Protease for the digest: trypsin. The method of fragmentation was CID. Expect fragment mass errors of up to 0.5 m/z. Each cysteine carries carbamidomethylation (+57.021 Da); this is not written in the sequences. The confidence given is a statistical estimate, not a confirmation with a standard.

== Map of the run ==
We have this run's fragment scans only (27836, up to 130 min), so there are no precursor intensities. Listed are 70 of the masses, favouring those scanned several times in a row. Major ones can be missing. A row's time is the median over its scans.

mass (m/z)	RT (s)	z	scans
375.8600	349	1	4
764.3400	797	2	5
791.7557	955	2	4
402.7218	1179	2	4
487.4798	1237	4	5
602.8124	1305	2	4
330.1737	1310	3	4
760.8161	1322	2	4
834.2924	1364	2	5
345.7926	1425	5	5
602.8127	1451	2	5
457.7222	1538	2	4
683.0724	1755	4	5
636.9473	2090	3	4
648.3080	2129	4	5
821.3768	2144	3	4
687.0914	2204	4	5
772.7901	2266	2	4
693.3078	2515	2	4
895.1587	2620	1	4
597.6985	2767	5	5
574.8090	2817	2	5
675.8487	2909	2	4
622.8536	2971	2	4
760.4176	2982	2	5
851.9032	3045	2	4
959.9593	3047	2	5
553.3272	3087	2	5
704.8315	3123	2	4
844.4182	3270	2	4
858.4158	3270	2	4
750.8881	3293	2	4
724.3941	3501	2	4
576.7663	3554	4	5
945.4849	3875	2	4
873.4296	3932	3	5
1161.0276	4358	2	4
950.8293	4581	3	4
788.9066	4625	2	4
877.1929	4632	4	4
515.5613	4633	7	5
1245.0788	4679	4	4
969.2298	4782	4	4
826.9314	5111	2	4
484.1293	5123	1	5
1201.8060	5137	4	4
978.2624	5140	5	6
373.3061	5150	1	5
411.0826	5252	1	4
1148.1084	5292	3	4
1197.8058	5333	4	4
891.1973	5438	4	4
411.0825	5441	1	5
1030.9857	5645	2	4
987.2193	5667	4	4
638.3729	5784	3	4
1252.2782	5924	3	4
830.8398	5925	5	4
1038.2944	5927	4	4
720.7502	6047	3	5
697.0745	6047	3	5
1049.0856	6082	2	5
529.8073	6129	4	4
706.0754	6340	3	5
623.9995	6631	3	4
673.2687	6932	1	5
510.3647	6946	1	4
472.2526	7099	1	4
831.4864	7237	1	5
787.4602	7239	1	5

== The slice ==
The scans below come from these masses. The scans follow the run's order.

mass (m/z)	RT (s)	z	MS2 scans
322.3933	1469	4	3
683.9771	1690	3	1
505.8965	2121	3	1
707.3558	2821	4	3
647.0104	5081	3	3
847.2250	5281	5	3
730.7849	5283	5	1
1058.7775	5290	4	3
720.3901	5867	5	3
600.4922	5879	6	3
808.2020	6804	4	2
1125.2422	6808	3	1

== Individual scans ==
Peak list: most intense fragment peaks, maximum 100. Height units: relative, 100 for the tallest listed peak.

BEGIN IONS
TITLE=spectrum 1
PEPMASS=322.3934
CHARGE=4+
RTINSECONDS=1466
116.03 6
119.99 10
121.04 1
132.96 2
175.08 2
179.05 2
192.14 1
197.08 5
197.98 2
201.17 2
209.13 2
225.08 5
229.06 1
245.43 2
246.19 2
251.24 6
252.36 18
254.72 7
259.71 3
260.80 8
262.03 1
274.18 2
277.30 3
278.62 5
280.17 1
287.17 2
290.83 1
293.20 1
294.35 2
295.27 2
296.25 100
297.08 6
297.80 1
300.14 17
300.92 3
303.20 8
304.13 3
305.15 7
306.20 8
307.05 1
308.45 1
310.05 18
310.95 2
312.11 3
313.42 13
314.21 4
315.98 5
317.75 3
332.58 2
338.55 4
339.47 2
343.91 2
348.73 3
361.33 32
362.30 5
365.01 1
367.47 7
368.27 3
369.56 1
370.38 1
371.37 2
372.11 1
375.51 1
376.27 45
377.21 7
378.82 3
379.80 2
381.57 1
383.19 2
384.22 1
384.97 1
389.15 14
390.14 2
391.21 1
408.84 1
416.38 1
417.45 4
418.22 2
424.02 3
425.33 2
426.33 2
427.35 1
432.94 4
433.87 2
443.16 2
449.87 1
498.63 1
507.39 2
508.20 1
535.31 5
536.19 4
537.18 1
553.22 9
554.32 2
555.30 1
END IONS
Fragment matches:
m/z 296.25: y(5)²⁺
m/z 376.27: y(6)²⁺
m/z 361.33: a(3)
m/z 300.14: y(7)³⁺
m/z 389.15: b(3)
m/z 119.99: imm F
m/z 312.11: y(2)
m/z 390.14: b(3) iso1
m/z 383.19: y(3)
m/z 274.18: b(2)
Peptide: CLDFCAHAHR, 99%

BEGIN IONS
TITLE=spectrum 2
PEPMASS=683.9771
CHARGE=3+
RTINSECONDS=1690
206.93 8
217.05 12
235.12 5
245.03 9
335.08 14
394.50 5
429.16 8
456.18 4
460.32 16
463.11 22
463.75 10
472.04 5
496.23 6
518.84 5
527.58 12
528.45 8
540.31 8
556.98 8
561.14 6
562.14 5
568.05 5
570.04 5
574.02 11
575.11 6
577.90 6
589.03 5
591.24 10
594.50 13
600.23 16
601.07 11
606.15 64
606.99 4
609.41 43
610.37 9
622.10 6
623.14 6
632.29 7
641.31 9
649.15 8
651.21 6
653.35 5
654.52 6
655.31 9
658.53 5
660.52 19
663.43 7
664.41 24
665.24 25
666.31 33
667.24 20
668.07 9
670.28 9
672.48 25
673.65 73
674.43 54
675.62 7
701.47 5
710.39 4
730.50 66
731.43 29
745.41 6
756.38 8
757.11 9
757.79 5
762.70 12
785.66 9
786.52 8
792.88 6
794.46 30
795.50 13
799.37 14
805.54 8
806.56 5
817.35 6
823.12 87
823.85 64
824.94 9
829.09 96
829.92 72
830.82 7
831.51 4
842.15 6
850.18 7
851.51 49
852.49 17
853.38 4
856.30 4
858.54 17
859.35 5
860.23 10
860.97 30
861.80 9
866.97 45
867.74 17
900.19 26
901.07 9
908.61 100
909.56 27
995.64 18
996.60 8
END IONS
Fragment matches:
m/z 908.61: y(14)²⁺
m/z 673.65: y(10)²⁺
m/z 730.50: y(11)²⁺
m/z 606.15: y(14)³⁺
m/z 851.51: y(13)²⁺
m/z 609.41: y(9)²⁺
m/z 463.11: b(4)
m/z 660.52: y(15)³⁺
m/z 858.54: b(14)²⁺
m/z 335.08: y(2)
m/z 217.05: b(2)-H2O
m/z 591.24: b(5)
m/z 632.29: y(5)
m/z 745.41: b(12)²⁺
m/z 561.14: y(4)
m/z 235.12: b(2)
Peptide: AYNNQIEYEHRAPECR, 99%

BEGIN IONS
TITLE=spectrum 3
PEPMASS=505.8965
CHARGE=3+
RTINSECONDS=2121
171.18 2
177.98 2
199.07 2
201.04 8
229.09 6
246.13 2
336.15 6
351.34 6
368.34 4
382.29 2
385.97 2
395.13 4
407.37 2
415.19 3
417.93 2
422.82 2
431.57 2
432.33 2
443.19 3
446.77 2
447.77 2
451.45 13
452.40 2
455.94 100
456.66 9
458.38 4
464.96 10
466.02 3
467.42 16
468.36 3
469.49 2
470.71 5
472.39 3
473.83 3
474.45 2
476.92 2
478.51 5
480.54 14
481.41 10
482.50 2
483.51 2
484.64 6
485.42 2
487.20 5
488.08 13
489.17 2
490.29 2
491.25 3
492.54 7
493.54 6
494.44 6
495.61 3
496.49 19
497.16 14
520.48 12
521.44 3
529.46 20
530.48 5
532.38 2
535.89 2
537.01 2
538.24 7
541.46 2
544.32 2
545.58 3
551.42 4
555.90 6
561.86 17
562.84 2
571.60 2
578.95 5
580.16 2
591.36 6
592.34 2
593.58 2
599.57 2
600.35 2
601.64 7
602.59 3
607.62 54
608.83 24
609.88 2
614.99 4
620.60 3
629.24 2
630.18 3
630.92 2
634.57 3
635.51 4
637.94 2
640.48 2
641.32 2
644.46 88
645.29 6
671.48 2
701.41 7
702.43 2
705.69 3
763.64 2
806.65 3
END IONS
Fragment matches: no assignments
Peptide: no peptide assigned

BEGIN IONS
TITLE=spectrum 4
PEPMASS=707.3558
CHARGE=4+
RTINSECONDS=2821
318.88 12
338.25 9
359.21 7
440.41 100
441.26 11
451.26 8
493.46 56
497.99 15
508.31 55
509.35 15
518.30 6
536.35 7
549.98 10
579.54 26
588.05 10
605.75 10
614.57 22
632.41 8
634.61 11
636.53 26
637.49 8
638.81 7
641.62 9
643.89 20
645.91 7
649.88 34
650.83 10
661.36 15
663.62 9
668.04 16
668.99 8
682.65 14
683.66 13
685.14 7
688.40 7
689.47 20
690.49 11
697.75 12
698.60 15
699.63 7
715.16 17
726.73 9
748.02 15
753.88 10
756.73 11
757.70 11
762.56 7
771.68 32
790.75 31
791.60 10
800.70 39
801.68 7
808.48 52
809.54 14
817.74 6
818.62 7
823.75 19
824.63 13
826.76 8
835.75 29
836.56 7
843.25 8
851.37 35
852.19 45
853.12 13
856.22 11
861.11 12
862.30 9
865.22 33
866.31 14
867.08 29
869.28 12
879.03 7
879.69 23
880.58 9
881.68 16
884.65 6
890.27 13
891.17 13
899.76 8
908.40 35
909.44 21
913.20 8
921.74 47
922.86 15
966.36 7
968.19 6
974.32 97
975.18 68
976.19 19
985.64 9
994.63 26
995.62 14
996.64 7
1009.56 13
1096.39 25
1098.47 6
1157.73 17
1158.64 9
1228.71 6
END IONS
Fragment matches:
m/z 440.41: y(8)²⁺ or b(5)-H2O
m/z 974.32: b(17)²⁺
m/z 493.46: b(9)²⁺
m/z 508.31: y(4)
m/z 808.48: y(7)
m/z 921.74: y(16)²⁺
m/z 800.70: y(14)²⁺
m/z 865.22: y(15)²⁺
m/z 771.68: b(14)²⁺
m/z 790.75: y(20)³⁺
m/z 835.75: b(15)²⁺
m/z 579.54: y(10)²⁺
m/z 994.63: y(9)
m/z 636.53: y(5)
m/z 1096.39: b(20)²⁺
m/z 879.69: y(8)
m/z 614.57: b(11)²⁺
m/z 1157.73: y(10)
m/z 715.16: b(13)²⁺
m/z 497.99: y(9)²⁺
m/z 748.02: y(19)³⁺ or y(13)-H2O²⁺
m/z 509.35: y(4) iso1
m/z 809.54: y(7) iso1
m/z 995.62: y(9) iso1
m/z 549.98: b(10)²⁺
m/z 880.58: y(8) iso1
m/z 338.25: y(2)
m/z 1158.64: y(10) iso1
m/z 985.64: b(9)
m/z 451.26: y(3)
m/z 637.49: y(5) iso1
m/z 762.56: b(14)-H2O²⁺
m/z 359.21: b(4)
Peptide: TGAEVKRQDIESNLQYDAGDKGIYR, 99%

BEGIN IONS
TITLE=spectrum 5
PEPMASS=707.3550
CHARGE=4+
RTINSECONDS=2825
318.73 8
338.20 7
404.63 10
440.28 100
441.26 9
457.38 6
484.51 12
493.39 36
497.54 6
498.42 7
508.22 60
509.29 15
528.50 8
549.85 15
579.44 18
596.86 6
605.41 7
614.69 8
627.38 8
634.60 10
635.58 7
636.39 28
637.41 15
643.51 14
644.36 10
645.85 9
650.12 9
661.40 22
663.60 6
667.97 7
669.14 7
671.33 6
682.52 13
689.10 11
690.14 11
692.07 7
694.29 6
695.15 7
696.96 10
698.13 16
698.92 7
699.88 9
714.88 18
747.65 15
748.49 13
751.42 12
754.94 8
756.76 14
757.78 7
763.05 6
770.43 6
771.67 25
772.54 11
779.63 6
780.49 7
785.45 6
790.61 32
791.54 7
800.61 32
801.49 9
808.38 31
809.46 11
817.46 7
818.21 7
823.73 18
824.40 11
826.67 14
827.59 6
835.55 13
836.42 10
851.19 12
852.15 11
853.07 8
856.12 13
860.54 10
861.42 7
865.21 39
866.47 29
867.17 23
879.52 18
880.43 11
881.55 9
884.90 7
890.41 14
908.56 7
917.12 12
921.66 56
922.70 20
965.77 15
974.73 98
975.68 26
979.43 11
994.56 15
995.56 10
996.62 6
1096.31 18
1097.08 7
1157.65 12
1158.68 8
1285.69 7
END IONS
Same precursor as scan 4 and at about the same time. The peaks in common include that scan's y(8), y(9), y(10), y(10)²⁺, y(14)²⁺, y(15)²⁺, y(16)²⁺ and y(20)³⁺.
Fragment matches:
m/z 440.28: y(8)²⁺ or b(5)-H2O
m/z 974.73: b(17)²⁺
m/z 508.22: y(4)
m/z 921.66: y(16)²⁺
m/z 865.21: y(15)²⁺
m/z 493.39: b(9)²⁺
m/z 790.61: y(20)³⁺
m/z 800.61: y(14)²⁺
m/z 808.38: y(7)
m/z 636.39: y(5)
m/z 771.67: b(14)²⁺
m/z 714.88: b(13)²⁺
m/z 879.52: y(8)
m/z 1096.31: b(20)²⁺
m/z 579.44: y(10)²⁺
m/z 823.73: y(21)³⁺
m/z 549.85: b(10)²⁺
m/z 994.56: y(9)
m/z 637.41: y(5) iso1
m/z 509.29: y(4) iso1
m/z 643.51: y(11)²⁺
m/z 756.76: y(13)²⁺
m/z 890.41: y(23)³⁺
m/z 835.55: b(15)²⁺
m/z 1157.65: y(10)
m/z 917.12: b(16)²⁺
m/z 751.42: y(6)
m/z 809.46: y(7) iso1
m/z 979.43: y(17)²⁺
m/z 880.43: y(8) iso1
m/z 995.56: y(9) iso1
m/z 699.88: y(12)²⁺
m/z 1158.68: y(10) iso1
m/z 318.73: y(5)²⁺
m/z 1285.69: y(11)
m/z 338.20: y(2)
Peptide: TGAEVKRQDIESNLQYDAGDKGIYR, 99%

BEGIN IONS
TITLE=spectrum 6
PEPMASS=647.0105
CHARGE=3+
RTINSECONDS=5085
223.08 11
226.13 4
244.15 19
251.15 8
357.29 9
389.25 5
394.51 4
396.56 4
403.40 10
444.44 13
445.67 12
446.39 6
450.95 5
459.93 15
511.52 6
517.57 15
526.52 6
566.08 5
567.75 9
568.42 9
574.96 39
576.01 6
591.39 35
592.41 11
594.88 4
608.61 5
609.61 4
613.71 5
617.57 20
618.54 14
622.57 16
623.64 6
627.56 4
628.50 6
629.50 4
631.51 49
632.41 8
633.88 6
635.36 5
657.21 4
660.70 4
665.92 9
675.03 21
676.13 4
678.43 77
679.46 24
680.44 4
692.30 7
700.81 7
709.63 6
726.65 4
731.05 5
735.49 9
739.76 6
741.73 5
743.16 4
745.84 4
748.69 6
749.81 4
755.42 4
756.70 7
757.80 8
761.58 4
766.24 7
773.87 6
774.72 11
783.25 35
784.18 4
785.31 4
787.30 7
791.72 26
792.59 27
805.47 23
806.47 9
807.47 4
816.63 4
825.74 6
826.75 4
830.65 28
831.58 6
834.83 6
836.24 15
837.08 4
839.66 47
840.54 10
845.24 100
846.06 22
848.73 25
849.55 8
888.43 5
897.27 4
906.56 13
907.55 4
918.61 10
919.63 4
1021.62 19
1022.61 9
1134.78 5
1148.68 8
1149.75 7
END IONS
Fragment matches:
m/z 845.24: y(15)²⁺
m/z 678.43: y(6)
m/z 631.51: b(11)²⁺
m/z 839.66: b(15)-H2O²⁺
m/z 574.96: b(10)²⁺
m/z 591.39: y(5)
m/z 848.73: b(15)²⁺
m/z 679.46: y(6) iso1
m/z 805.47: b(7)
m/z 675.03: b(12)²⁺
m/z 244.15: y(2)
m/z 1021.62: y(9)
m/z 622.57: b(11)-H2O²⁺
m/z 459.93: b(8)²⁺
m/z 517.57: b(9)²⁺
m/z 906.56: y(8)
m/z 444.44: y(4)
m/z 592.41: y(5) iso1
m/z 223.08: a(2) or y(4)²⁺
m/z 918.61: b(8)
m/z 403.40: b(7)²⁺
m/z 806.47: b(7) iso1
m/z 357.29: y(3)
m/z 1022.61: y(9) iso1
m/z 665.92: b(12)-H2O²⁺
m/z 567.75: y(10)²⁺
m/z 1148.68: b(10)
m/z 251.15: b(2)
m/z 1149.75: b(10) iso1
m/z 692.30: b(6)
m/z 1134.78: y(10)
m/z 907.55: y(8) iso1
m/z 919.63: b(8) iso1
m/z 816.63: y(14)²⁺
Peptide: SYGDRLLIDDLSFSIPK, 99%

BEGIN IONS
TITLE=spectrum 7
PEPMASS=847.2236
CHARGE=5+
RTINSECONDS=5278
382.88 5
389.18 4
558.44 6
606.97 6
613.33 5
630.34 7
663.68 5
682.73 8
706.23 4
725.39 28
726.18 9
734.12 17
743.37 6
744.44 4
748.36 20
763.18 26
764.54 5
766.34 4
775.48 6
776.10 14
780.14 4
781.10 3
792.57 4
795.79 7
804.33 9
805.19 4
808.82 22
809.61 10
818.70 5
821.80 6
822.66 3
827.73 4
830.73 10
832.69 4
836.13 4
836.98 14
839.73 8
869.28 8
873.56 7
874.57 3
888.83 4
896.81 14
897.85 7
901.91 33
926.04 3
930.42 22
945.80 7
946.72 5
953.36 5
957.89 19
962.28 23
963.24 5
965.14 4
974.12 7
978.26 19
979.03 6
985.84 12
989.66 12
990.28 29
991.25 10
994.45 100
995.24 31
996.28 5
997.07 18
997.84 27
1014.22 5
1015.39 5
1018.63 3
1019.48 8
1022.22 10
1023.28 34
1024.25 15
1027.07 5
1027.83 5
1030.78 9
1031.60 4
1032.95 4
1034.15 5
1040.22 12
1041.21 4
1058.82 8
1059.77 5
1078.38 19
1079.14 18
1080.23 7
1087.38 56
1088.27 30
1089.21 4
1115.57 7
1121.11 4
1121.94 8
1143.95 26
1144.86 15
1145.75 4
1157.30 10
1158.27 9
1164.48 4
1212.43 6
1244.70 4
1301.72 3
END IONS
Fragment matches:
m/z 994.45: y(17)²⁺
m/z 1087.38: y(20)²⁺
m/z 1023.28: y(18)²⁺
m/z 725.39: b(6)-H2O or y(20)³⁺
m/z 1143.95: y(21)²⁺
m/z 808.82: y(22)³⁺
m/z 1078.38: y(29)³⁺ or y(20)-H2O²⁺
m/z 997.07: y(27)³⁺
m/z 1040.22: y(28)³⁺
m/z 989.66: b(27)³⁺
m/z 1030.78: b(17)²⁺
m/z 630.34: b(5)
m/z 1115.57: b(9)
m/z 743.37: b(6)
m/z 764.54: y(6)
m/z 389.18: b(3)
m/z 1244.70: b(10)
m/z 1301.72: b(11)
Peptide: CVEQIIEKDEGPFYTHLGAGPNVAAIREIMEERFGQK, 99%

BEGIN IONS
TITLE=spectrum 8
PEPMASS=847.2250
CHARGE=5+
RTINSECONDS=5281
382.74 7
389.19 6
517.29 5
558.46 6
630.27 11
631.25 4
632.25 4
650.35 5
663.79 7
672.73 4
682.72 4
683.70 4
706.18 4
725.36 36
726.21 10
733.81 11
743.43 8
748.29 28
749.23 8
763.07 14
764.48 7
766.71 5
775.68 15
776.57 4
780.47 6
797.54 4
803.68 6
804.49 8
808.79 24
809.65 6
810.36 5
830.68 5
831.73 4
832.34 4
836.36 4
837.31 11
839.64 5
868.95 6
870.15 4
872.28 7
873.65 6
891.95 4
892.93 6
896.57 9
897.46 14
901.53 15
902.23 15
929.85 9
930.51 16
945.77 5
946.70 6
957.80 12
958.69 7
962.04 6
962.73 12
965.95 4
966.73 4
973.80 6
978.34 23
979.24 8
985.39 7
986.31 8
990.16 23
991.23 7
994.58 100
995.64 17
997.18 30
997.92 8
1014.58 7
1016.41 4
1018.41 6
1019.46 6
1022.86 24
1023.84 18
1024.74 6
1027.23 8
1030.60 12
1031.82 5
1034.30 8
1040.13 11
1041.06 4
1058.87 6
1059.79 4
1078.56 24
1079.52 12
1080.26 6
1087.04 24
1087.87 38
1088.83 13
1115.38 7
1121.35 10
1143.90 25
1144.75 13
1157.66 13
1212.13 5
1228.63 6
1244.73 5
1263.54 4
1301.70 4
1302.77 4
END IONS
The same precursor as scan 7 and at about the same time. The peaks in common include scan 7's y(6), y(17)²⁺, y(18)²⁺, y(20)²⁺, y(21)²⁺, y(22)³⁺, y(27)³⁺ and y(28)³⁺.
Fragment matches:
m/z 994.58: y(17)²⁺
m/z 725.36: y(20)³⁺ or b(6)-H2O
m/z 997.18: y(27)³⁺
m/z 1143.90: y(21)²⁺
m/z 1022.86: y(18)²⁺
m/z 1087.04: y(20)²⁺
m/z 808.79: y(22)³⁺
m/z 763.07: y(21)³⁺
m/z 1030.60: b(17)²⁺
m/z 630.27: b(5)
m/z 1040.13: y(28)³⁺
m/z 896.57: y(24)³⁺ or b(15)-H2O²⁺
m/z 743.43: b(6)
m/z 872.28: b(7)
m/z 764.48: y(6)
m/z 389.19: b(3)
m/z 1244.73: b(10)
m/z 517.29: b(4)
m/z 1301.70: b(11)
m/z 1302.77: b(11) iso1
m/z 631.25: b(5) iso1
Peptide: CVEQIIEKDEGPFYTHLGAGPNVAAIREIMEERFGQK, 99%

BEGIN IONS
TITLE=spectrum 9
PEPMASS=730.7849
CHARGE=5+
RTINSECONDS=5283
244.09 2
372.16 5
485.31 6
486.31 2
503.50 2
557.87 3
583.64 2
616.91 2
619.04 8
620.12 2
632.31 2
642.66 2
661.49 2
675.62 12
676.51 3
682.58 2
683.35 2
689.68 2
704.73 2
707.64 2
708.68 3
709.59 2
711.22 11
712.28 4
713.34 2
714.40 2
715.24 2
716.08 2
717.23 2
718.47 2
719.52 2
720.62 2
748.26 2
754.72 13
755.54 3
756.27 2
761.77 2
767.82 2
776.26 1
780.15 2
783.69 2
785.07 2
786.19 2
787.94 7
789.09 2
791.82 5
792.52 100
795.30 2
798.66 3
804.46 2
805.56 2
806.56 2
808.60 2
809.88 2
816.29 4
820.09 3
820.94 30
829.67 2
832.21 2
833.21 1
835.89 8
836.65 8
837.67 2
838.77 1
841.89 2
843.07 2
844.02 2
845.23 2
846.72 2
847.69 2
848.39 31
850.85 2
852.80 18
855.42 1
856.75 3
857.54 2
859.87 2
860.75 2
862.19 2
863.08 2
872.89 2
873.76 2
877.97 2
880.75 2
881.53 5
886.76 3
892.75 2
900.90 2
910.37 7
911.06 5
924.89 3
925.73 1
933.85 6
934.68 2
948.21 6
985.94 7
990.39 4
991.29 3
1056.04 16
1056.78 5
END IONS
Fragment matches:
m/z 1056.04: y(29)³⁺
m/z 754.72: y(13)²⁺
m/z 675.62: y(11)²⁺
m/z 711.22: y(12)²⁺
m/z 372.16: b(3)
Peptide: DQQIPLLISGGIGHSTTFLYSAIAQHPHYNTIR as its M+1 isotope, 90%

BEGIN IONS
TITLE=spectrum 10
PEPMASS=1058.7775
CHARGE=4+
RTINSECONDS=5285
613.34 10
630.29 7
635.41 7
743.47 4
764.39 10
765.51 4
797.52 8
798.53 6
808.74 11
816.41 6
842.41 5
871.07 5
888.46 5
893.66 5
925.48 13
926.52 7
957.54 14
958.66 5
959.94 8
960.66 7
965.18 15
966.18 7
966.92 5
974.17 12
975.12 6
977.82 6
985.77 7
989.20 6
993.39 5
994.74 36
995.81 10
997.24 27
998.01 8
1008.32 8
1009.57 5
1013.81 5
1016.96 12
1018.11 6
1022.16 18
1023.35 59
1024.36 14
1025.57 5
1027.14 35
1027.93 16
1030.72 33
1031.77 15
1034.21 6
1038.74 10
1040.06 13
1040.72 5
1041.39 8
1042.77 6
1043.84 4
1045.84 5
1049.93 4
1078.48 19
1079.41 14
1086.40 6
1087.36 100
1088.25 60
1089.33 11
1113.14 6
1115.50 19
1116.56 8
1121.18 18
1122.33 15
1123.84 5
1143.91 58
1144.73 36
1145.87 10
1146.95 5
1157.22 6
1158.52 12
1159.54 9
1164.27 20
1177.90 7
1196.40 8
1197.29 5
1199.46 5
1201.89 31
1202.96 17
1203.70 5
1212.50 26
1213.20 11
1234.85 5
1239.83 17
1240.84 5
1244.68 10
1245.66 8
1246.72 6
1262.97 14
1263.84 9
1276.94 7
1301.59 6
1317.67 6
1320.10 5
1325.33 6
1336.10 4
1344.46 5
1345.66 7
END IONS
The same neutral mass as scan 7, at another charge and at about the same time. Recurring here: that scan's b(17)²⁺, y(6), y(17)²⁺, y(18)²⁺, y(20)²⁺, y(21)²⁺, y(22)³⁺ and y(28)³⁺.
Fragment matches:
m/z 1087.36: y(20)²⁺
m/z 1023.35: y(18)²⁺
m/z 1143.91: y(21)²⁺
m/z 994.74: y(17)²⁺
m/z 1030.72: b(17)²⁺
m/z 1201.89: y(32)³⁺
m/z 1212.50: y(22)²⁺
m/z 1115.50: b(9)
m/z 1121.18: y(30)³⁺
m/z 1262.97: y(23)²⁺
m/z 1040.06: y(28)³⁺
m/z 974.17: b(16)²⁺
m/z 808.74: y(22)³⁺
m/z 1244.68: b(10)
m/z 613.34: b(5)-NH3
m/z 764.39: y(6)
m/z 1116.56: b(9) iso1
m/z 1245.66: b(10) iso1
m/z 635.41: y(5)
m/z 630.29: b(5)
m/z 1301.59: b(11)
m/z 743.47: b(6)
m/z 765.51: y(6) iso1
Peptide: CVEQIIEKDEGPFYTHLGAGPNVAAIREIMEERFGQK, 99%

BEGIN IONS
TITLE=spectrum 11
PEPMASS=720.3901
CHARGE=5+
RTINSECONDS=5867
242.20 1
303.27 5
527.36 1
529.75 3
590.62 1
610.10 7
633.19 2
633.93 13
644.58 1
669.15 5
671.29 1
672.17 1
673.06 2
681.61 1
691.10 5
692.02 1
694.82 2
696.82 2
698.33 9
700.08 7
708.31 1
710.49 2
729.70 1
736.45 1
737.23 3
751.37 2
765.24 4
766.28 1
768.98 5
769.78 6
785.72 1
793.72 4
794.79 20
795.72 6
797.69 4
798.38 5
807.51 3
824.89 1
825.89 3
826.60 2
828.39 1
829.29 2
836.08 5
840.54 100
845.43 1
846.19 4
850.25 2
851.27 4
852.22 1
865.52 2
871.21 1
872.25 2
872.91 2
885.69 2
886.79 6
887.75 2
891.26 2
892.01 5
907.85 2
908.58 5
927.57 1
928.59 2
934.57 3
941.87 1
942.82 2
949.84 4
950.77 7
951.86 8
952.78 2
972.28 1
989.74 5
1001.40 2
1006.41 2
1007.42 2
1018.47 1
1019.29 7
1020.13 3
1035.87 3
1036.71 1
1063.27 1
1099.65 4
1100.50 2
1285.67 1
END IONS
Fragment matches:
m/z 794.79: y(13)²⁺
m/z 950.77: y(16)²⁺
m/z 303.27: y(2)
m/z 798.38: b(8)
Peptide: LKGLDASIEHDIVHGLQALPSRIEQMLSQDKR, 99%

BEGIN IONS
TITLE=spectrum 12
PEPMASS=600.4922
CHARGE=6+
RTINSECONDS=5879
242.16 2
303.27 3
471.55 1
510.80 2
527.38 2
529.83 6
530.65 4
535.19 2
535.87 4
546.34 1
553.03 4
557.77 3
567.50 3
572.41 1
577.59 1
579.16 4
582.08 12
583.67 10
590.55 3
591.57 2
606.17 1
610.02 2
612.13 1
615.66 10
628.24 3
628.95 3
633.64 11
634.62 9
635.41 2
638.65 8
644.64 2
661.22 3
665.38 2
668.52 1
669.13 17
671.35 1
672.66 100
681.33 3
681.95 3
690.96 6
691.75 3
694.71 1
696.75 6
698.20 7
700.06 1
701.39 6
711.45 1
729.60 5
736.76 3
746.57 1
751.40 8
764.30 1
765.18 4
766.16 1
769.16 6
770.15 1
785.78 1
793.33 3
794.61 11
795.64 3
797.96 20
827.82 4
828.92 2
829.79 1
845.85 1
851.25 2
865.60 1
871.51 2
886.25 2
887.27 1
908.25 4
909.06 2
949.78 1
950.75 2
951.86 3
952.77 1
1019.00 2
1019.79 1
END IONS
Fragment matches:
m/z 633.64: b(18)³⁺
m/z 794.61: y(13)²⁺
m/z 303.27: y(2)
Peptide: LKGLDASIEHDIVHGLQALPSRIEQMLSQDKR, 98%

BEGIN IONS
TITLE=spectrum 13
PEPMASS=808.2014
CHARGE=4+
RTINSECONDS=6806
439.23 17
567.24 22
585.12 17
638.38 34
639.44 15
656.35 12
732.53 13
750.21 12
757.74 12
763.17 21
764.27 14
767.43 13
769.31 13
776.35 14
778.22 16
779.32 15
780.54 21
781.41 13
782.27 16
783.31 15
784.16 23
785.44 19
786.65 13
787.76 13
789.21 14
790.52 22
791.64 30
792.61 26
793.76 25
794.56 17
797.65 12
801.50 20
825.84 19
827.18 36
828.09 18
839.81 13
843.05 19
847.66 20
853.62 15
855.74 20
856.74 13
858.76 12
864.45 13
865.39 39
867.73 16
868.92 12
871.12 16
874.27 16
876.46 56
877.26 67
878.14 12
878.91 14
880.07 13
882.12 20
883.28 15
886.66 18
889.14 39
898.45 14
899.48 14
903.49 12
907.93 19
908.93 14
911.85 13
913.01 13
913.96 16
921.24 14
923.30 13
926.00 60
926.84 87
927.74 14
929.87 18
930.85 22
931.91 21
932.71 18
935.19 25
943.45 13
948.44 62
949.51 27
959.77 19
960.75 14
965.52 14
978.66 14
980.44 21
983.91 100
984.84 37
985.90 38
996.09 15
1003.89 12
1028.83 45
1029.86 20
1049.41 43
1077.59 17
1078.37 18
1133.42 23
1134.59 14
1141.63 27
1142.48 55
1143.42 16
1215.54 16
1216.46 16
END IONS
Fragment matches:
m/z 983.91: b(18)²⁺
m/z 948.44: y(7)
m/z 926.00: b(17)²⁺
m/z 876.46: b(16)²⁺
m/z 1028.83: b(27)³⁺
m/z 1049.41: b(19)²⁺
m/z 985.90: b(26)³⁺
m/z 827.18: b(15)²⁺
m/z 638.38: y(5)
m/z 949.51: y(7) iso1
m/z 1141.63: b(21)²⁺
m/z 1133.42: y(9)
m/z 567.24: y(4)
m/z 801.50: y(6)
m/z 959.77: b(9)
m/z 1077.59: b(20)²⁺
m/z 439.23: y(3)
m/z 639.44: y(5) iso1
m/z 1134.59: y(9) iso1
m/z 960.75: b(9) iso1
m/z 903.49: y(15)²⁺
Peptide: IVIRPLPGLPVIRDLVVDMGQFYAQYEK, 99%

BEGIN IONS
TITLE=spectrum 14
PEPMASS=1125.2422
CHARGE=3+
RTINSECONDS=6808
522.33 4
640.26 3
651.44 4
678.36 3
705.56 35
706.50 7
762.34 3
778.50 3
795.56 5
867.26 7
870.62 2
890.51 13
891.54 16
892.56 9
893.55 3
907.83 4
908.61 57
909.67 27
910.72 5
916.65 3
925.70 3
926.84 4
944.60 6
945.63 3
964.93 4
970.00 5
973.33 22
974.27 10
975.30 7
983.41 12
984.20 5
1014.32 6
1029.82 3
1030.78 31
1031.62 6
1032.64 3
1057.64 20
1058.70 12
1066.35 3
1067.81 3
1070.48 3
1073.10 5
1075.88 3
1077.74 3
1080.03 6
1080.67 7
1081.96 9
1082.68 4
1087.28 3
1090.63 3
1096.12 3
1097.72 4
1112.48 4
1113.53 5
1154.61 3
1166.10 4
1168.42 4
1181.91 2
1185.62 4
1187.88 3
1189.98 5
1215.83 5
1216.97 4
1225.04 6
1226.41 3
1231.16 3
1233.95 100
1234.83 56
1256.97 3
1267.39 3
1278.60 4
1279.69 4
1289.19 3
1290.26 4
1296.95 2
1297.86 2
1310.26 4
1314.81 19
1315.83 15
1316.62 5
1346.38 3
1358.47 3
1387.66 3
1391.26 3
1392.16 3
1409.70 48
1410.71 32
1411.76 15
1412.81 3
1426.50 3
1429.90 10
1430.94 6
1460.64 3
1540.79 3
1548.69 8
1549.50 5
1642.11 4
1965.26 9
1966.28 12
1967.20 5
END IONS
Fragment matches:
m/z 1233.95: y(22)²⁺
m/z 908.61: b(10)
m/z 1409.70: y(12)
m/z 705.56: y(12)²⁺
m/z 1410.71: y(12) iso1
m/z 1030.78: y(18)²⁺
m/z 909.67: b(10) iso1
m/z 973.33: y(17)²⁺
m/z 1314.81: b(14)
m/z 891.54: b(10)-NH3
m/z 1315.83: b(14) iso1
m/z 890.51: b(10)-H2O
m/z 983.41: b(20)²⁺
m/z 1966.28: b(20) iso1
m/z 1429.90: b(15)
m/z 892.56: b(10)-NH3 iso1
m/z 1965.26: b(20)
m/z 1430.94: b(15) iso1
m/z 795.56: b(9)
m/z 1215.83: b(13)
m/z 1290.26: y(23)²⁺
m/z 1216.97: b(13) iso1
m/z 678.36: y(6)
m/z 778.50: b(9)-NH3
m/z 1297.86: b(14)-NH3
Peptide: LIAGPAANSLPPIVDPDPLIPCDLMDGRDAFL, 90%

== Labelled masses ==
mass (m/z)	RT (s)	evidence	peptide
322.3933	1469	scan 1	CLDFCAHAHR
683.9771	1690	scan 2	AYNNQIEYEHRAPECR
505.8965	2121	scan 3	not assigned
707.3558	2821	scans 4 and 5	TGAEVKRQDIESNLQYDAGDKGIYR
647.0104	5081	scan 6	SYGDRLLIDDLSFSIPK
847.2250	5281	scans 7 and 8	CVEQIIEKDEGPFYTHLGAGPNVAAIREIMEERFGQK
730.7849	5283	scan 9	DQQIPLLISGGIGHSTTFLYSAIAQHPHYNTIR as its M+1 isotope
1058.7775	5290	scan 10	CVEQIIEKDEGPFYTHLGAGPNVAAIREIMEERFGQK
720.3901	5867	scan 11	LKGLDASIEHDIVHGLQALPSRIEQMLSQDKR
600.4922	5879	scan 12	LKGLDASIEHDIVHGLQALPSRIEQMLSQDKR
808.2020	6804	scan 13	IVIRPLPGLPVIRDLVVDMGQFYAQYEK
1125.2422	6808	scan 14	LIAGPAANSLPPIVDPDPLIPCDLMDGRDAFL